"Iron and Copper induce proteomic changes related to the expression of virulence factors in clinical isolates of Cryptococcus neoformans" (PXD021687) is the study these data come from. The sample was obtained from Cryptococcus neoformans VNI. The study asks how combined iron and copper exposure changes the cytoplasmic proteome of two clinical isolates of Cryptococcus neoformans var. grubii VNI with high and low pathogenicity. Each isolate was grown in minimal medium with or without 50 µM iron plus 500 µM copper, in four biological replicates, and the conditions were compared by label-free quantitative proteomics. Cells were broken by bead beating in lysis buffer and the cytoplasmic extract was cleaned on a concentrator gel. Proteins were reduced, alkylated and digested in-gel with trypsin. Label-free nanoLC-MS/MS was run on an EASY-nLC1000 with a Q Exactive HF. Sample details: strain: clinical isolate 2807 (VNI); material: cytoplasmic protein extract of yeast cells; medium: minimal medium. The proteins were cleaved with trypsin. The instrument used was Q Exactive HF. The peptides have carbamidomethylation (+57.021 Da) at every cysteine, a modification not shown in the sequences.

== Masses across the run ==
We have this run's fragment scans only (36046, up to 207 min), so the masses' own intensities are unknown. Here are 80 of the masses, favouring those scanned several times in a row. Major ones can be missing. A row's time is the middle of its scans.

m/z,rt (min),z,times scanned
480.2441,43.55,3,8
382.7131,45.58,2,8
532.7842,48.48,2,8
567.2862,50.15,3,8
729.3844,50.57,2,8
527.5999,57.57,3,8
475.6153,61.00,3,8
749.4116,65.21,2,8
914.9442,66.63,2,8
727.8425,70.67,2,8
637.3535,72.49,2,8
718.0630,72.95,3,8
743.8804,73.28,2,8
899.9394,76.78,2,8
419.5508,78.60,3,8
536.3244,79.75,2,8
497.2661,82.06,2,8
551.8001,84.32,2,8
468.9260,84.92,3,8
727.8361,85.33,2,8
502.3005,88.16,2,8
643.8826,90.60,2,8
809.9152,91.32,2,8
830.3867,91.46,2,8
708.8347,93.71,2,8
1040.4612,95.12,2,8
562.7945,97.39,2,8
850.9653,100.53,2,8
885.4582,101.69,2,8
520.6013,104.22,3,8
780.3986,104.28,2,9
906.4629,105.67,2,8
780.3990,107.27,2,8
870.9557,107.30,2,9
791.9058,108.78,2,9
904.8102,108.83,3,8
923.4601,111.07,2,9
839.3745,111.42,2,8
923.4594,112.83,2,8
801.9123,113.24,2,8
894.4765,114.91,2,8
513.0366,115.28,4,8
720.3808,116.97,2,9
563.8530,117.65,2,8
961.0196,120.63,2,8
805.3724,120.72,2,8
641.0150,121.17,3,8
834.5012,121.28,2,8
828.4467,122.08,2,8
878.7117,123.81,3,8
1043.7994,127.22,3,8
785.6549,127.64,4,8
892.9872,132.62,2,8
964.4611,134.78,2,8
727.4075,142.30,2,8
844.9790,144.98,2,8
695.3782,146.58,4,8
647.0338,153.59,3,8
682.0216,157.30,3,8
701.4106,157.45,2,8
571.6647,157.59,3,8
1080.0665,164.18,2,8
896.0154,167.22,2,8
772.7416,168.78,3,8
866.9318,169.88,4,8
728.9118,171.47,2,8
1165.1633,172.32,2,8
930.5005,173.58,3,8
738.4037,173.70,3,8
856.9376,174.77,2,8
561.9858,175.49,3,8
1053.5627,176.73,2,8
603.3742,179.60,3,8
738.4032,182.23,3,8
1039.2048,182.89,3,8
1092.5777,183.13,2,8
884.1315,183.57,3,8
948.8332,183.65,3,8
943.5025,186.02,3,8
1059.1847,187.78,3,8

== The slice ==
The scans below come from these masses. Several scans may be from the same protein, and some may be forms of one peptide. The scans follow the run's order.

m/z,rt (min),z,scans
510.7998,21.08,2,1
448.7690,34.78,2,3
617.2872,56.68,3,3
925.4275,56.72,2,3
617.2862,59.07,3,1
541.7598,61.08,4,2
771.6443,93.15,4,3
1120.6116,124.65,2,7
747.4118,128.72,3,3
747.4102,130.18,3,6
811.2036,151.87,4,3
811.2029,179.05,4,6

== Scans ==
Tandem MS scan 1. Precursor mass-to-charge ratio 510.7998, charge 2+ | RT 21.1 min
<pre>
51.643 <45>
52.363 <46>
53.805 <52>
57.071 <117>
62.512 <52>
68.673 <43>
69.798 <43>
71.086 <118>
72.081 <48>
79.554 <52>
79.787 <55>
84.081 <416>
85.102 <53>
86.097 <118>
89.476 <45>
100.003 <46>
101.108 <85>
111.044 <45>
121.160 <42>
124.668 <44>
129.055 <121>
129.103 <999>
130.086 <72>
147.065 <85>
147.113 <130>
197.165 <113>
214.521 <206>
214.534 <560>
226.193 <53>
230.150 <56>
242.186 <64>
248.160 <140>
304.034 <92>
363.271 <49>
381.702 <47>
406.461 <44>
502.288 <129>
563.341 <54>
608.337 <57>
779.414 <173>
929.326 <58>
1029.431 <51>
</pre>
Peaks accounted for:
147.113	y1
248.160	y2
563.341	y5
779.414	y7
242.186	b2
129.103	y1-H2O
130.086	y1-NH3
230.150	y2-H2O
101.108	a1
502.288	precursor-NH3(2+)
84.081	immonium K-NH3
86.097	immonium L/I
Peptide call: KLSETTITK
Assignment confidence: 99%
Protein: Transketolase (CNAG_07445, J9VL23)

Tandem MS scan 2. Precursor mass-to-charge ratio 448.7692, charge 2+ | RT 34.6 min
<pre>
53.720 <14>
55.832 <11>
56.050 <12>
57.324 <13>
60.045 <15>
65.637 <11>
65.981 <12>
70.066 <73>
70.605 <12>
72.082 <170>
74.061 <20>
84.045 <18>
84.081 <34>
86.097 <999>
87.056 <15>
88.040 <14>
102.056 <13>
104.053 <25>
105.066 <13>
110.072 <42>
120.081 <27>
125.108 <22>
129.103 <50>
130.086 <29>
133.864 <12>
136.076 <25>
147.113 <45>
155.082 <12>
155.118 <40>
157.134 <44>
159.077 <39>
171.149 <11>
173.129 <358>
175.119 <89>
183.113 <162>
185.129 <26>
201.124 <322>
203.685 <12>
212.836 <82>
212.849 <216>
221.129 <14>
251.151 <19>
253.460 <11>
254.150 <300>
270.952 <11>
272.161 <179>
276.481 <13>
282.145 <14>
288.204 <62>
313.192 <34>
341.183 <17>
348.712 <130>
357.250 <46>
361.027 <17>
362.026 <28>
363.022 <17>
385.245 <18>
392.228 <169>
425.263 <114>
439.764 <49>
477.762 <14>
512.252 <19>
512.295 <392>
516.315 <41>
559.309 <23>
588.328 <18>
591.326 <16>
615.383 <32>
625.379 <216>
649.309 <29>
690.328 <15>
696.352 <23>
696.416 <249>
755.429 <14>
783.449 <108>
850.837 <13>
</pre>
Peaks accounted for:
175.119	y1
288.204	y2
425.263	y3
512.295	y4
625.379	y5
313.192	y5(2+)
696.416	y6
348.712	y6(2+)
783.449	y7
392.228	y7(2+)
201.124	b2
272.161	b3
385.245	b4
183.113	b2-H2O
254.150	b3-H2O
591.326	b6-H2O
173.129	a2
357.250	a4
439.764	precursor-H2O(2+)
157.134	int(AL-CO)
159.077	int(SA)
185.129	int(AL)
251.151	int(HL)
60.045	immonium S
86.097	immonium L/I
110.072	immonium H
Peptide call: LSALSHLR
Assignment confidence: 99%
Protein: Transketolase (CNAG_07445, J9VL23)

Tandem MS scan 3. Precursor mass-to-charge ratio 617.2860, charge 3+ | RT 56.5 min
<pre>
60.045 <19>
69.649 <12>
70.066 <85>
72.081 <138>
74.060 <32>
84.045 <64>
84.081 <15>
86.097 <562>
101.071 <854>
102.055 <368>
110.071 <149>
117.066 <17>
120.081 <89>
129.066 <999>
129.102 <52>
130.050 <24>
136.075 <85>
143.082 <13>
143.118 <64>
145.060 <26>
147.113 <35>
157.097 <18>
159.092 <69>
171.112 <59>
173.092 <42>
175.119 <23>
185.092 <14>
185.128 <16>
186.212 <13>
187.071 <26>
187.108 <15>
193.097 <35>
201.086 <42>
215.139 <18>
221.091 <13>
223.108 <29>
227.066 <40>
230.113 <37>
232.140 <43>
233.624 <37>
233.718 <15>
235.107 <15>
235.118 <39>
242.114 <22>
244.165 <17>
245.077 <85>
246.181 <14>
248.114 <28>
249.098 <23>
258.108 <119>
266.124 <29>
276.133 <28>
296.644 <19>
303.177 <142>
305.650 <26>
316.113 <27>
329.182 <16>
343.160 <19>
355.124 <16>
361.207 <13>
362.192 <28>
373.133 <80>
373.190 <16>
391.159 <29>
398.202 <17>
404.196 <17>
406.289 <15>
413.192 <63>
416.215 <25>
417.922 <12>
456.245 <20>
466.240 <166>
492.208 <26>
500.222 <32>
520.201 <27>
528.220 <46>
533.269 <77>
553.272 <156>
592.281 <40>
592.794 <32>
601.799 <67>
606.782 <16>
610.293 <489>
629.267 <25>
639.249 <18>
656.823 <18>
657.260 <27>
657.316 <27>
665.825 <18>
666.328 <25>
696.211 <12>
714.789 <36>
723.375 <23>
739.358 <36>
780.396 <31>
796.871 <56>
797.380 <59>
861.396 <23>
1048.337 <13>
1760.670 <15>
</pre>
Peaks accounted for:
175.119	y1
232.140	y2
303.177	y3
466.240	y4
233.624	y4(2+)
553.272	y5
610.293	y6
305.650	y6(2+)
723.375	y7
362.192	y7(2+)
780.396	y8
533.269	y11(2+)
601.799	y12(2+)
665.825	y13(2+)
739.358	y14(2+)
796.871	y15(2+)
861.396	y16(2+)
129.066	b2
258.108	b3
373.133	b4
520.201	b5
592.281	y6-H2O
296.644	y6-H2O(2+)
592.794	y12-H2O(2+)
656.823	y13-H2O(2+)
657.316	y13-NH3(2+)
355.124	b4-H2O
101.071	a2
230.113	a3
492.208	a5
117.066	int(GS-CO)
143.118	int(GL-CO)
145.060	int(GS)
157.097	int(PS-CO)
171.112	int(GL)
173.092	int(AE-CO)
185.092	int(PS)
201.086	int(AE)
227.066	int(ED-H2O)
235.107	int(YA)
235.118	int(HP)
245.077	int(ED)
266.124	int(QH)
276.133	int(FQ)
316.113	int(AED)
329.182	int(TGLG)
343.160	int(PSTG)
391.159	int(DFQ)
413.192	int(FQH)
456.245	int(PSTGL)
528.220	int(DFQH)
60.045	immonium S
70.066	immonium P
74.060	immonium T
84.045	immonium E-H2O
86.097	immonium L/I
102.055	immonium E
110.071	immonium H
120.081	immonium F
136.075	immonium Y
666.328	y13(2+)+i
797.380	y15(2+)+i
Peptide call: GAEDFQHPSTGLGSYAGR
Assignment confidence: 99%
Protein: Transketolase (CNAG_07445, J9VL23)

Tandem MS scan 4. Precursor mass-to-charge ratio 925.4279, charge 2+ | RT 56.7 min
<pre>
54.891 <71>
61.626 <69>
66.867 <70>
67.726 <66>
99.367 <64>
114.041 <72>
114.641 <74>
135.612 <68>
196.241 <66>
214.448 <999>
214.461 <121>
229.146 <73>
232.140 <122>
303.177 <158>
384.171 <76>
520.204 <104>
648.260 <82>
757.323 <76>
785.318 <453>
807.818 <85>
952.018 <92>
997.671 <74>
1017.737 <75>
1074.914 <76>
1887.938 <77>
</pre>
The same neutral mass as scan 3, in a different charge state and at about the same time. The peaks in common include that scan's b5, y2 and y3.
Peaks accounted for:
232.140	y2
303.177	y3
520.204	b5
648.260	b6
785.318	b7
757.323	a7
Peptide call: GAEDFQHPSTGLGSYAGR
Assignment confidence: 90%
Protein: Transketolase (CNAG_07445, J9VL23)

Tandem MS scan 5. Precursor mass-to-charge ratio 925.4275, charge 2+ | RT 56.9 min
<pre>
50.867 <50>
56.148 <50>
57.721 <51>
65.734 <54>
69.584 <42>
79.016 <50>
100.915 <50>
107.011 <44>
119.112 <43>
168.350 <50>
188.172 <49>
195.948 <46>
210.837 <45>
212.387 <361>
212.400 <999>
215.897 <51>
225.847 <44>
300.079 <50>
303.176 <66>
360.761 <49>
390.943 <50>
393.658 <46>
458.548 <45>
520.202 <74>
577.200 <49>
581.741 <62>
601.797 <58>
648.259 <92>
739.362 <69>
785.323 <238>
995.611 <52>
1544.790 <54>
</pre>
Same precursor as scan 4 and at about the same time. The peaks in common include scan 4's b5, b6, b7 and y3.
Peaks accounted for:
303.176	y3
601.797	y12(2+)
739.362	y14(2+)
520.202	b5
648.259	b6
785.323	b7
Peptide call: GAEDFQHPSTGLGSYAGR
Assignment confidence: 90%
Protein: Transketolase (CNAG_07445, J9VL23)

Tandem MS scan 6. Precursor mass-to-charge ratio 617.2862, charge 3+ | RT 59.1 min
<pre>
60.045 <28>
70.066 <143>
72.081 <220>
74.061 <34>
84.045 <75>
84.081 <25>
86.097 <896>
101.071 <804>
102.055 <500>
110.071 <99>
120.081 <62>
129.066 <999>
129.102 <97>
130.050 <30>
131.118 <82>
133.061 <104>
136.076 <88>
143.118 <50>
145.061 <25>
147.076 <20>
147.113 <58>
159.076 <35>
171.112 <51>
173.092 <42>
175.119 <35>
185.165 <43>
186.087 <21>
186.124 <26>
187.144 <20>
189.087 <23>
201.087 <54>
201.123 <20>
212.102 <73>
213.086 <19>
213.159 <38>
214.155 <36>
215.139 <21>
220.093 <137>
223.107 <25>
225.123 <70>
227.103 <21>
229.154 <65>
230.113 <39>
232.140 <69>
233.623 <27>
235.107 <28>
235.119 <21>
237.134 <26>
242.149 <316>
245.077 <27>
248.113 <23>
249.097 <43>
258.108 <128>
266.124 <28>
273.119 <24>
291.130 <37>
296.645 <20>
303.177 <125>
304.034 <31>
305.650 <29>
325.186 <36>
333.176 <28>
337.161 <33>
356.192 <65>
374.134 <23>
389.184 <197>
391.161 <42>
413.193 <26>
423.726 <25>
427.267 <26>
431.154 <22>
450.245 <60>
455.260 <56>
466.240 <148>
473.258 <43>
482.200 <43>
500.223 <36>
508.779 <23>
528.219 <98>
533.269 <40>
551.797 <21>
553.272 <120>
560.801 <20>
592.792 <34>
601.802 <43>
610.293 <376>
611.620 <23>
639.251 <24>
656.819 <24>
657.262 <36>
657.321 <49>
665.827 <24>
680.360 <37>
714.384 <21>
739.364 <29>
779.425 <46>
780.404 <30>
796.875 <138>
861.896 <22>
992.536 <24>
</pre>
The same precursor as scan 3, but 3 min later. Shared peaks include that scan's y6, y6(2+), y8, y11(2+), y12(2+), y13(2+), y14(2+) and y15(2+).
Peaks accounted for:
175.119	y1
232.140	y2
303.177	y3
466.240	y4
233.623	y4(2+)
553.272	y5
610.293	y6
305.650	y6(2+)
780.404	y8
533.269	y11(2+)
601.802	y12(2+)
665.827	y13(2+)
739.364	y14(2+)
796.875	y15(2+)
129.066	b2
258.108	b3
296.645	y6-H2O(2+)
592.792	y12-H2O(2+)
656.819	y13-H2O(2+)
657.321	y13-NH3(2+)
101.071	a2
230.113	a3
143.118	int(GL-CO)
145.061	int(GS)
159.076	int(TG)
171.112	int(GL)
173.092	int(AE-CO)
189.087	int(ST)
201.087	int(AE)
235.107	int(YA)
235.119	int(HP)
245.077	int(ED)
266.124	int(QH)
391.161	int(DFQ)
413.193	int(FQH)
528.219	int(DFQH)
60.045	immonium S
70.066	immonium P
74.061	immonium T
84.045	immonium E-H2O
86.097	immonium L/I
102.055	immonium E
110.071	immonium H
120.081	immonium F
136.076	immonium Y
Peptide call: GAEDFQHPSTGLGSYAGR
Assignment confidence: 99%
Protein: Transketolase (CNAG_07445, J9VL23)

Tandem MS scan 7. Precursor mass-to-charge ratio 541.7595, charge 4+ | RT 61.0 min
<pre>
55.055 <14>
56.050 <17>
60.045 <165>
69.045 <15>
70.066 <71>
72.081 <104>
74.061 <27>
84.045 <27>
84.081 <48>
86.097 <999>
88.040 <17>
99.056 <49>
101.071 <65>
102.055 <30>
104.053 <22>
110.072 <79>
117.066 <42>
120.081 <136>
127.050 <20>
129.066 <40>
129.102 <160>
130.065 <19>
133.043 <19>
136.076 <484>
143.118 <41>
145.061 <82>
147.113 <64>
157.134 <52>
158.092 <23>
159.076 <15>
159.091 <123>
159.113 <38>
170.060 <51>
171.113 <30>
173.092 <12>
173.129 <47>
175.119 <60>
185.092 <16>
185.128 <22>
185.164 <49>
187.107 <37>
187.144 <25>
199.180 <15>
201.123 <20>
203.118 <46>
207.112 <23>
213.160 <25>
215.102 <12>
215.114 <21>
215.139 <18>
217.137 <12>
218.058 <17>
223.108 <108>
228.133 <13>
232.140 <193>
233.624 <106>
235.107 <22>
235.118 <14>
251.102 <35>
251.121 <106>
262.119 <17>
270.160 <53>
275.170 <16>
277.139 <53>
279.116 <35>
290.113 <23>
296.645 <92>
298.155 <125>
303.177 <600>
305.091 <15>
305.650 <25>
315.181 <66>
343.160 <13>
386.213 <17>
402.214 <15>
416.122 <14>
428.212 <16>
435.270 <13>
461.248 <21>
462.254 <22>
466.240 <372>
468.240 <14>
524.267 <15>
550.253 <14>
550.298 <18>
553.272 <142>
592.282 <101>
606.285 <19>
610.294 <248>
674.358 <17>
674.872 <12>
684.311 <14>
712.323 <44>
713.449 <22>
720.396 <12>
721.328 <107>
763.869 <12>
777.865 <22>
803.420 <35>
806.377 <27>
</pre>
Relative to scan 6, the neutral mass is about 314.17 Da heavier. The peaks in common include scan 6's y1, y2, y3, y4, y4(2+), y5, y6 and y6(2+).
Peaks accounted for:
175.119	y1
232.140	y2
303.177	y3
466.240	y4
233.624	y4(2+)
553.272	y5
277.139	y5(2+)
610.294	y6
305.650	y6(2+)
315.181	b2
158.092	b2(2+)
550.253	b9(2+)
721.328	b13(2+)
777.865	b14(2+)
806.377	b15(2+)
215.114	y2-NH3
592.282	y6-H2O
296.645	y6-H2O(2+)
524.267	y11-H2O(2+)
298.155	b2-NH3
712.323	b13-H2O(2+)
117.066	int(GS-CO)
127.050	int(GS-H2O)
129.066	int(GA)
143.118	int(GL-CO)
145.061	int(GS)
159.076	int(TG)
171.113	int(GL)
185.092	int(PS)
207.112	int(YA-CO)
223.108	int(SY-CO)
228.133	int(GLG)
235.107	int(YA)
235.118	int(HP)
251.102	int(SY)
343.160	int(PSTG)
60.045	immonium S
70.066	immonium P
74.061	immonium T
84.045	immonium E-H2O
84.081	immonium K-NH3
86.097	immonium L/I
88.040	immonium D
101.071	immonium Q
102.055	immonium E
110.072	immonium H
120.081	immonium F
136.076	immonium Y
159.091	immonium W
Peptide call: WKGAEDFQHPSTGLGSYAGR
Assignment confidence: 90%
Protein: Transketolase (CNAG_07445, J9VL23)

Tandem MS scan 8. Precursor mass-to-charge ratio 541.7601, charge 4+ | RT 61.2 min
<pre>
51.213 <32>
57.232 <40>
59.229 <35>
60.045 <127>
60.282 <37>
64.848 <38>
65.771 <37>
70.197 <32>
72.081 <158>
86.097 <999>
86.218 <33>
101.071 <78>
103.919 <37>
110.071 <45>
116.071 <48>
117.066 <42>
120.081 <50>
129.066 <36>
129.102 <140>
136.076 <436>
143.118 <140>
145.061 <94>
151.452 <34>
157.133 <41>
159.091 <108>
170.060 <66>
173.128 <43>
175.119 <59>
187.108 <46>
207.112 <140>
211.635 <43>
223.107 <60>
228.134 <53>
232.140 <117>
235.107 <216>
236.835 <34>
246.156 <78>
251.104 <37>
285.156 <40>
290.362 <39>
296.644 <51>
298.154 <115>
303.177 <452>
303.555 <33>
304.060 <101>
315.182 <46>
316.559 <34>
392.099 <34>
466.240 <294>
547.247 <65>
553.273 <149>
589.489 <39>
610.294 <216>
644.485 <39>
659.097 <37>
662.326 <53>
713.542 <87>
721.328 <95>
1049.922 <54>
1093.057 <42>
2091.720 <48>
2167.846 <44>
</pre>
Same precursor as scan 7 and at about the same time. Recurring here: scan 7's b2, b13(2+), y1, y2, y3, y4, y5 and y6.
Peaks accounted for:
175.119	y1
232.140	y2
303.177	y3
466.240	y4
553.273	y5
610.294	y6
315.182	b2
721.328	b13(2+)
296.644	y6-H2O(2+)
298.154	b2-NH3
117.066	int(GS-CO)
129.066	int(GA)
145.061	int(GS)
207.112	int(YA-CO)
223.107	int(SY-CO)
228.134	int(GLG)
235.107	int(YA)
251.104	int(SY)
60.045	immonium S
86.097	immonium L/I
101.071	immonium Q
110.071	immonium H
120.081	immonium F
136.076	immonium Y
159.091	immonium W
Peptide call: WKGAEDFQHPSTGLGSYAGR
Assignment confidence: 90%
Protein: Transketolase (CNAG_07445, J9VL23)

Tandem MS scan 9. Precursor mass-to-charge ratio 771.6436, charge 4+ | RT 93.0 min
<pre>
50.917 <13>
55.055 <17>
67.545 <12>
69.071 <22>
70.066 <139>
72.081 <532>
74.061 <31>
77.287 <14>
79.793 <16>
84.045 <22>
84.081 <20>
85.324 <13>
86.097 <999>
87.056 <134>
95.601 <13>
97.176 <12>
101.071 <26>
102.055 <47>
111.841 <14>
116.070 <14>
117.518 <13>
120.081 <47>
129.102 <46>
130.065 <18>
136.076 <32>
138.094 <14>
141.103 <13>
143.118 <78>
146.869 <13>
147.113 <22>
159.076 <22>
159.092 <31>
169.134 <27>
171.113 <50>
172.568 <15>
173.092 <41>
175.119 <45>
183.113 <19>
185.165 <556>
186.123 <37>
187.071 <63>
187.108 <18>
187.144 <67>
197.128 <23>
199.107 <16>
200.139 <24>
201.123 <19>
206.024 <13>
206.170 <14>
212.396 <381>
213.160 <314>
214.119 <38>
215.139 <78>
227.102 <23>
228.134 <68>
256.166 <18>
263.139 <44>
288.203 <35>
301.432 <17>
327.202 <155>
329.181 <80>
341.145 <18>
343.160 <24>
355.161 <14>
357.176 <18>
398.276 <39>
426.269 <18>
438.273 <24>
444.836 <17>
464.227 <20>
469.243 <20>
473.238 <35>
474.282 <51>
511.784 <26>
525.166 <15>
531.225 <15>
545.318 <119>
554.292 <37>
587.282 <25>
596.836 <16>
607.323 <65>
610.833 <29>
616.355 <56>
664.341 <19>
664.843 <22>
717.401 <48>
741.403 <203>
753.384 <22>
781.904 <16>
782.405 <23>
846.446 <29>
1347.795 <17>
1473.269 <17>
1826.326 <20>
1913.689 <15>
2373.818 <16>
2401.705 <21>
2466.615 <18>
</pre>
Peaks accounted for:
175.119	y1
288.203	y2
474.282	y3
545.318	y4
616.355	y5
717.401	y6
846.446	y7
781.904	y14(2+)
213.160	b2
327.202	b3
426.269	b4
469.243	b9(2+)
554.292	b11(2+)
610.833	b12(2+)
185.165	a2
398.276	a4
143.118	int(VA-CO)
159.076	int(GE-CO)
169.134	int(PV-CO)
171.113	int(VA)
173.092	int(AT)
183.113	int(SI-H2O)
186.123	int(NV-CO)
187.071	int(GE)
197.128	int(PV)
199.107	int(PT)
200.139	int(LN-CO)
201.123	int(SI)
214.119	int(NV)
228.134	int(LN)
357.176	int(GLGE)
464.227	int(PTHQ)
70.066	immonium P
72.081	immonium V
74.061	immonium T
84.045	immonium E-H2O
86.097	immonium L/I
87.056	immonium N
101.071	immonium Q
102.055	immonium E
159.092	immonium W
782.405	y14(2+)+i
Peptide call: VLNVATHDSIGLGEDGPTHQPVETAAWLR
Assignment confidence: 99%
Protein: Transketolase (CNAG_07445, J9VL23)

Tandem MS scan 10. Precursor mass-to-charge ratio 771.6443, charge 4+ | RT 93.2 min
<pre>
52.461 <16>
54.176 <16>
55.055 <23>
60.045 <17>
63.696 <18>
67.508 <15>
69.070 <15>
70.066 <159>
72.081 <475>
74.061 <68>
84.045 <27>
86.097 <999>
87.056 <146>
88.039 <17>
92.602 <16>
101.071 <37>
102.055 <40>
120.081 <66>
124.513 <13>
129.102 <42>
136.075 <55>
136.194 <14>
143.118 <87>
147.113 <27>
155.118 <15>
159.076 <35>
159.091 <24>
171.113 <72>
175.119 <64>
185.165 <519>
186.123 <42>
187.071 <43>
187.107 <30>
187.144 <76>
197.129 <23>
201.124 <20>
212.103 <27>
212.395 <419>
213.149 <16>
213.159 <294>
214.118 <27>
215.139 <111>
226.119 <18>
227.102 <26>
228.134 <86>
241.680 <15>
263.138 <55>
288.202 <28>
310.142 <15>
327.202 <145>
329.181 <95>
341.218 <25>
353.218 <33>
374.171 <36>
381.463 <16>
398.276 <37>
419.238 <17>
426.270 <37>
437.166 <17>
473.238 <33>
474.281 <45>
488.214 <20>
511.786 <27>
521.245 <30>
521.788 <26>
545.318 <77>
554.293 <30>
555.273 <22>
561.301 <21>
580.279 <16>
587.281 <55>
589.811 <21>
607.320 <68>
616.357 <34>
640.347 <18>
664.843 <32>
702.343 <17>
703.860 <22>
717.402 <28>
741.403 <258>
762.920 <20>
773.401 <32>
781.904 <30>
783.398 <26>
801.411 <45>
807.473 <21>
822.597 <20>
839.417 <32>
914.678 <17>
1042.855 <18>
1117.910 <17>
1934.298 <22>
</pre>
The same precursor as scan 9 and at about the same time. Recurring here: that scan's b11(2+), y1, y2, y3, y4, y5, y6 and y14(2+).
Peaks accounted for:
175.119	y1
288.202	y2
474.281	y3
545.318	y4
616.357	y5
717.402	y6
521.788	y9(2+)
781.904	y14(2+)
839.417	y15(2+)
213.159	b2
327.202	b3
426.270	b4
554.293	b11(2+)
703.860	b14(2+)
185.165	a2
398.276	a4
143.118	int(VA-CO)
159.076	int(GE-CO)
171.113	int(VA)
186.123	int(NV-CO)
187.071	int(GE)
197.129	int(PV)
201.124	int(SI)
214.118	int(NV)
226.119	int(QP)
228.134	int(LN)
341.218	int(IGLG)
60.045	immonium S
70.066	immonium P
72.081	immonium V
74.061	immonium T
84.045	immonium E-H2O
86.097	immonium L/I
87.056	immonium N
88.039	immonium D
101.071	immonium Q
102.055	immonium E
159.091	immonium W
Peptide call: VLNVATHDSIGLGEDGPTHQPVETAAWLR
Assignment confidence: 90%
Protein: Transketolase (CNAG_07445, J9VL23)

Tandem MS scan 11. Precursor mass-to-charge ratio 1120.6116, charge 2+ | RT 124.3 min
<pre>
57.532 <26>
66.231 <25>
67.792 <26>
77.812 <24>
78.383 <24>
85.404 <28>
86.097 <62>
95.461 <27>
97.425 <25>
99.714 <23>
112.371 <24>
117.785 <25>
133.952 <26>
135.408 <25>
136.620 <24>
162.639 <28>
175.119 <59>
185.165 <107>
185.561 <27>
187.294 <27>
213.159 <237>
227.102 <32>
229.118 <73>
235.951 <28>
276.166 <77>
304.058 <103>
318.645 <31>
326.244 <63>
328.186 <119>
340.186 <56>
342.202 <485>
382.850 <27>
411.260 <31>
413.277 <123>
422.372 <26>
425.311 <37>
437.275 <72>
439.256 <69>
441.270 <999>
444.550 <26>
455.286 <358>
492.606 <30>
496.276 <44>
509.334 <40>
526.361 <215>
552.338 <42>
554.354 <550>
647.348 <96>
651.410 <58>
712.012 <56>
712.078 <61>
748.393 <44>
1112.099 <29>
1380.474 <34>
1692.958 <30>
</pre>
Peaks accounted for:
175.119	y1
276.166	y2
647.348	y6
748.393	y7
213.159	b2
342.202	b3
441.270	b4
554.354	b5
651.410	b6
185.165	a2
413.277	a4
526.361	a5
1112.099	precursor-NH3(2+)
227.102	int(PE)
229.118	int(VE)
328.186	int(VEV)
340.186	int(LPE)
439.256	int(EVLP)
496.276	int(PELVG)
86.097	immonium L/I
Peptide call: LVEVLPELVGGSADLTGSNLTR
Assignment confidence: 90%
Protein: Transketolase (CNAG_07445, J9VL23)

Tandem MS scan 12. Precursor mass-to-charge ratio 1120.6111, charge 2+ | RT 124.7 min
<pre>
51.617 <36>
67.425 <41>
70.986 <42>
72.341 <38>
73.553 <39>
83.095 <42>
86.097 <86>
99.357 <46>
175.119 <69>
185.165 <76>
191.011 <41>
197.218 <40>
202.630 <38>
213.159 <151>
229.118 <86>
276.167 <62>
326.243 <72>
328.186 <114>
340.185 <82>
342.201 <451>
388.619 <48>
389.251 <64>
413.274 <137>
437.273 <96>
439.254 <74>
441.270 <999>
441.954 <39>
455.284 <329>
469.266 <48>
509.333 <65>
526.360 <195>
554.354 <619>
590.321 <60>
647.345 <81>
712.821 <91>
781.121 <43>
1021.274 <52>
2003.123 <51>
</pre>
The same precursor as scan 11 and at about the same time. Shared peaks include that scan's b2, b3, b4, b5, y1, y2 and y6.
Peaks accounted for:
175.119	y1
276.167	y2
389.251	y3
590.321	y5
647.345	y6
213.159	b2
342.201	b3
441.270	b4
554.354	b5
185.165	a2
413.274	a4
526.360	a5
229.118	int(VE)
328.186	int(VEV)
340.185	int(LPE)
439.254	int(EVLP)
86.097	immonium L/I
Peptide call: LVEVLPELVGGSADLTGSNLTR
Assignment confidence: 90%
Protein: Transketolase (CNAG_07445, J9VL23)

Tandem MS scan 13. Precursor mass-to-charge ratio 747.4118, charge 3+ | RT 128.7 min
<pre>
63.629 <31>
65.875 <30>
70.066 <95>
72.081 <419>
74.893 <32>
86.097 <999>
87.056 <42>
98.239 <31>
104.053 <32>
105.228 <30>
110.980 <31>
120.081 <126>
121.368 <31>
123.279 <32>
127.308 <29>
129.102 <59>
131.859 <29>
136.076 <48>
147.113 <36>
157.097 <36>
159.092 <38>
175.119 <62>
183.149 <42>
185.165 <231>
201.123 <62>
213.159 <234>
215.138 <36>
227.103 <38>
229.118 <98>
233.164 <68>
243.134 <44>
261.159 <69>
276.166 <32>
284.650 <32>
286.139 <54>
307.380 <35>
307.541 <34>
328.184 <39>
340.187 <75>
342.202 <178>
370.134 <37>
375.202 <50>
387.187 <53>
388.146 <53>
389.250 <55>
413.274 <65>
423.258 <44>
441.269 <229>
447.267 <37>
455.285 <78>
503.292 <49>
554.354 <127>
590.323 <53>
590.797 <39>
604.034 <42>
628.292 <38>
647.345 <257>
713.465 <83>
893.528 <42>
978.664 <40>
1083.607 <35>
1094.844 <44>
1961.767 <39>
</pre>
Same neutral mass as scan 11, in a different charge state, but 4 min later. Shared peaks include that scan's b2, b3, b4, b5, y1, y2 and y6.
Peaks accounted for:
175.119	y1
276.166	y2
389.250	y3
503.292	y4
590.323	y5
647.345	y6
213.159	b2
342.202	b3
441.269	b4
554.354	b5
893.528	b8
423.258	b4-H2O
185.165	a2
413.274	a4
129.102	int(VG-CO)
157.097	int(VG)
201.123	int(VE-CO)
215.138	int(LT)
227.103	int(PE)
229.118	int(VE)
243.134	int(EL)
328.184	int(VEV)
340.187	int(LPE)
387.187	int(SADL)
70.066	immonium P
72.081	immonium V
86.097	immonium L/I
87.056	immonium N
Peptide call: LVEVLPELVGGSADLTGSNLTR
Assignment confidence: 99%
Protein: Transketolase (CNAG_07445, J9VL23)

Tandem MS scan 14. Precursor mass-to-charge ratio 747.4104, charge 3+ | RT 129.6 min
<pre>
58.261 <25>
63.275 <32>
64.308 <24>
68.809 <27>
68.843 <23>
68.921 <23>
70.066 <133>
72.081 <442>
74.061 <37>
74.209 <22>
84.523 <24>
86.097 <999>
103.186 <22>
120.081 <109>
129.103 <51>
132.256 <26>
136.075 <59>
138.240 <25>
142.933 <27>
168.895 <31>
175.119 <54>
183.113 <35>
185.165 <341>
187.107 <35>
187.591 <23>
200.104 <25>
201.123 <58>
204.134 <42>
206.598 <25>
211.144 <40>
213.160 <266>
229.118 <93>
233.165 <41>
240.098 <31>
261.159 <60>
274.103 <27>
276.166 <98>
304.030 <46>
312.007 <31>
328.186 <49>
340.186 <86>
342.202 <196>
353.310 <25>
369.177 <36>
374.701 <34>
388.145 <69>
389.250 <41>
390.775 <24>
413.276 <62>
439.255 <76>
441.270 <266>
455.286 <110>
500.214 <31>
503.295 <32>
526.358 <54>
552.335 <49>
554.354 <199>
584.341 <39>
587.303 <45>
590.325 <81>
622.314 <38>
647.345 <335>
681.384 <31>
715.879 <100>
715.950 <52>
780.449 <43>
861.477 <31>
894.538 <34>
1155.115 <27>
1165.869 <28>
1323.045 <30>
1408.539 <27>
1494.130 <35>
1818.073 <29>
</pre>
Same neutral mass as scan 11, in a different charge state, but 5 min later. The peaks in common include that scan's b2, b3, b4, b5, y1, y2 and y6.
Peaks accounted for:
175.119	y1
276.166	y2
389.250	y3
503.295	y4
590.325	y5
647.345	y6
374.701	y7(2+)
861.477	y8
213.160	b2
342.202	b3
441.270	b4
554.354	b5
780.449	b7
185.165	a2
413.276	a4
526.358	a5
201.123	int(VE-CO)
211.144	int(LP)
229.118	int(VE)
274.103	int(SAD)
328.186	int(VEV)
340.186	int(LPE)
439.255	int(EVLP)
70.066	immonium P
72.081	immonium V
74.061	immonium T
86.097	immonium L/I
Peptide call: LVEVLPELVGGSADLTGSNLTR
Assignment confidence: 99%
Protein: Transketolase (CNAG_07445, J9VL23)

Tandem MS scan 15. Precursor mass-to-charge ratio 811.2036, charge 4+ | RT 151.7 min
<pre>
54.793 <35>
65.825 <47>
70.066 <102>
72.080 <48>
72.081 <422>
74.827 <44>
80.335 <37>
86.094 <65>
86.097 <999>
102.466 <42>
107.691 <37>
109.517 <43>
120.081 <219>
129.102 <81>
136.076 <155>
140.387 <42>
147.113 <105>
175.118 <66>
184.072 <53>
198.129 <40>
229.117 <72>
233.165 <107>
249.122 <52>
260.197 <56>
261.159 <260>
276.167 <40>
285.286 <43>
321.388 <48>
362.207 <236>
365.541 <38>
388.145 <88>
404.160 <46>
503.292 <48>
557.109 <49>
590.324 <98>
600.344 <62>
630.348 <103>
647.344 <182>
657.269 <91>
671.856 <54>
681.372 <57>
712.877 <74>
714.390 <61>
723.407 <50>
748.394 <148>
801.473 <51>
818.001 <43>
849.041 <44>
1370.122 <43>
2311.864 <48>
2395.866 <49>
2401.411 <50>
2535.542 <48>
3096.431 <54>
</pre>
Compared with scan 13, the neutral mass is about 1001.57 Da heavier. Recurring here: that scan's y1, y2, y4, y5 and y6.
Peaks accounted for:
175.118	y1
276.167	y2
503.292	y4
590.324	y5
647.344	y6
748.394	y7
229.117	int(VE)
70.066	immonium P
72.081	immonium V
86.097	immonium L/I
Peptide call: KLSETTITKLVEVLPELVGGSADLTGSNLTR
Assignment confidence: 60%
Protein: Transketolase (CNAG_07445, J9VL23), if the peptide is right

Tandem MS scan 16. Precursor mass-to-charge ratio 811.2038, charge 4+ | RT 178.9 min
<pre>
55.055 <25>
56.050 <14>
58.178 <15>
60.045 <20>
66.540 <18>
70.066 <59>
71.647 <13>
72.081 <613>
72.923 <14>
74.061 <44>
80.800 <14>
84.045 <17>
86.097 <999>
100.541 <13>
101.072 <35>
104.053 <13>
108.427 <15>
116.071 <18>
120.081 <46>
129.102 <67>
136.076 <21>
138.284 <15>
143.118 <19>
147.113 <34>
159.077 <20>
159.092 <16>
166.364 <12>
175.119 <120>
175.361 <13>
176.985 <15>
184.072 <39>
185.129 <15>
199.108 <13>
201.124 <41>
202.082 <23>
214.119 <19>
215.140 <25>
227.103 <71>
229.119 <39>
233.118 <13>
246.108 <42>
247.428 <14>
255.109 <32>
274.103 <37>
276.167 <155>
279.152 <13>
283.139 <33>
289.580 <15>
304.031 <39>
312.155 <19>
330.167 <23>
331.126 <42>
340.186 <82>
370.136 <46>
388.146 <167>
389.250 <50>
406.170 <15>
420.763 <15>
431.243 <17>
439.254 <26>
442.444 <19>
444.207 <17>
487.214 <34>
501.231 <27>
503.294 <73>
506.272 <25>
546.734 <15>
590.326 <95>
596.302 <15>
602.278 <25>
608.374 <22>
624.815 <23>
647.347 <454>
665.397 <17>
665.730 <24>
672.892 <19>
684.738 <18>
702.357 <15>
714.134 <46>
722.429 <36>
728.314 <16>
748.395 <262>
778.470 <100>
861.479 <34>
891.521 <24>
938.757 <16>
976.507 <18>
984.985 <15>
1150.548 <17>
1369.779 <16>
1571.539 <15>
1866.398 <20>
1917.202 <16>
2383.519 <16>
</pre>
Relative to scan 13, this peptide measures about 1001.57 Da heavier. Recurring here: that scan's y1, y2, y3, y4, y5 and y6.
Peaks accounted for:
175.119	y1
276.167	y2
389.250	y3
503.294	y4
590.326	y5
647.347	y6
748.395	y7
861.479	y8
431.243	y8(2+)
976.507	y9
596.302	y12(2+)
624.815	y13(2+)
778.470	b14(2+)
891.521	b16(2+)
665.397	b18(3+)
159.077	int(SA)
184.072	int(SN-H2O)
199.108	int(PE-CO)
201.124	int(LS)
202.082	int(SN)
214.119	int(VGG)
215.140	int(TI)
227.103	int(PE)
229.119	int(VE)
246.108	int(TGS)
274.103	int(SAD)
312.155	int(LSE-H2O)
330.167	int(LSE)
331.126	int(GSAD)
340.186	int(LPE)
439.254	int(EVLP)
60.045	immonium S
70.066	immonium P
72.081	immonium V
74.061	immonium T
84.045	immonium E-H2O
86.097	immonium L/I
665.730	b18(3+)+i
Peptide call: KLSETTITKLVEVLPELVGGSADLTGSNLTR
Assignment confidence: 90%
Protein: Transketolase (CNAG_07445, J9VL23)

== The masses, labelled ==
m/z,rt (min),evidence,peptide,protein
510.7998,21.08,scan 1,KLSETTITK,Transketolase (J9VL23)
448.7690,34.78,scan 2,LSALSHLR,Transketolase (J9VL23)
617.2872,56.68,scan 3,GAEDFQHPSTGLGSYAGR,Transketolase (J9VL23)
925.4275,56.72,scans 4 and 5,GAEDFQHPSTGLGSYAGR,Transketolase (J9VL23)
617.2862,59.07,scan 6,GAEDFQHPSTGLGSYAGR,Transketolase (J9VL23)
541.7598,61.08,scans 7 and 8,WKGAEDFQHPSTGLGSYAGR,Transketolase (J9VL23)
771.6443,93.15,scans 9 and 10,VLNVATHDSIGLGEDGPTHQPVETAAWLR,Transketolase (J9VL23)
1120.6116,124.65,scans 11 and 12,LVEVLPELVGGSADLTGSNLTR,Transketolase (J9VL23)
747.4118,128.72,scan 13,LVEVLPELVGGSADLTGSNLTR,Transketolase (J9VL23)
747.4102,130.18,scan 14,LVEVLPELVGGSADLTGSNLTR,Transketolase (J9VL23)
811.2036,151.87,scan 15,KLSETTITKLVEVLPELVGGSADLTGSNLTR (uncertain),"Transketolase (J9VL23), if the peptide is right"
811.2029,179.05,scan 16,KLSETTITKLVEVLPELVGGSADLTGSNLTR,Transketolase (J9VL23)

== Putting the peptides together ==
- Scans 1, 2, 3, 4, 5, 6, 7, 8, 9, 10, 11, 12, 13, 14 and 16: 7 peptides of Transketolase (CNAG_07445, J9VL23). These scans cover residues 361-411 and 455-491 of its 687 residues. Scan 15 may belong here too.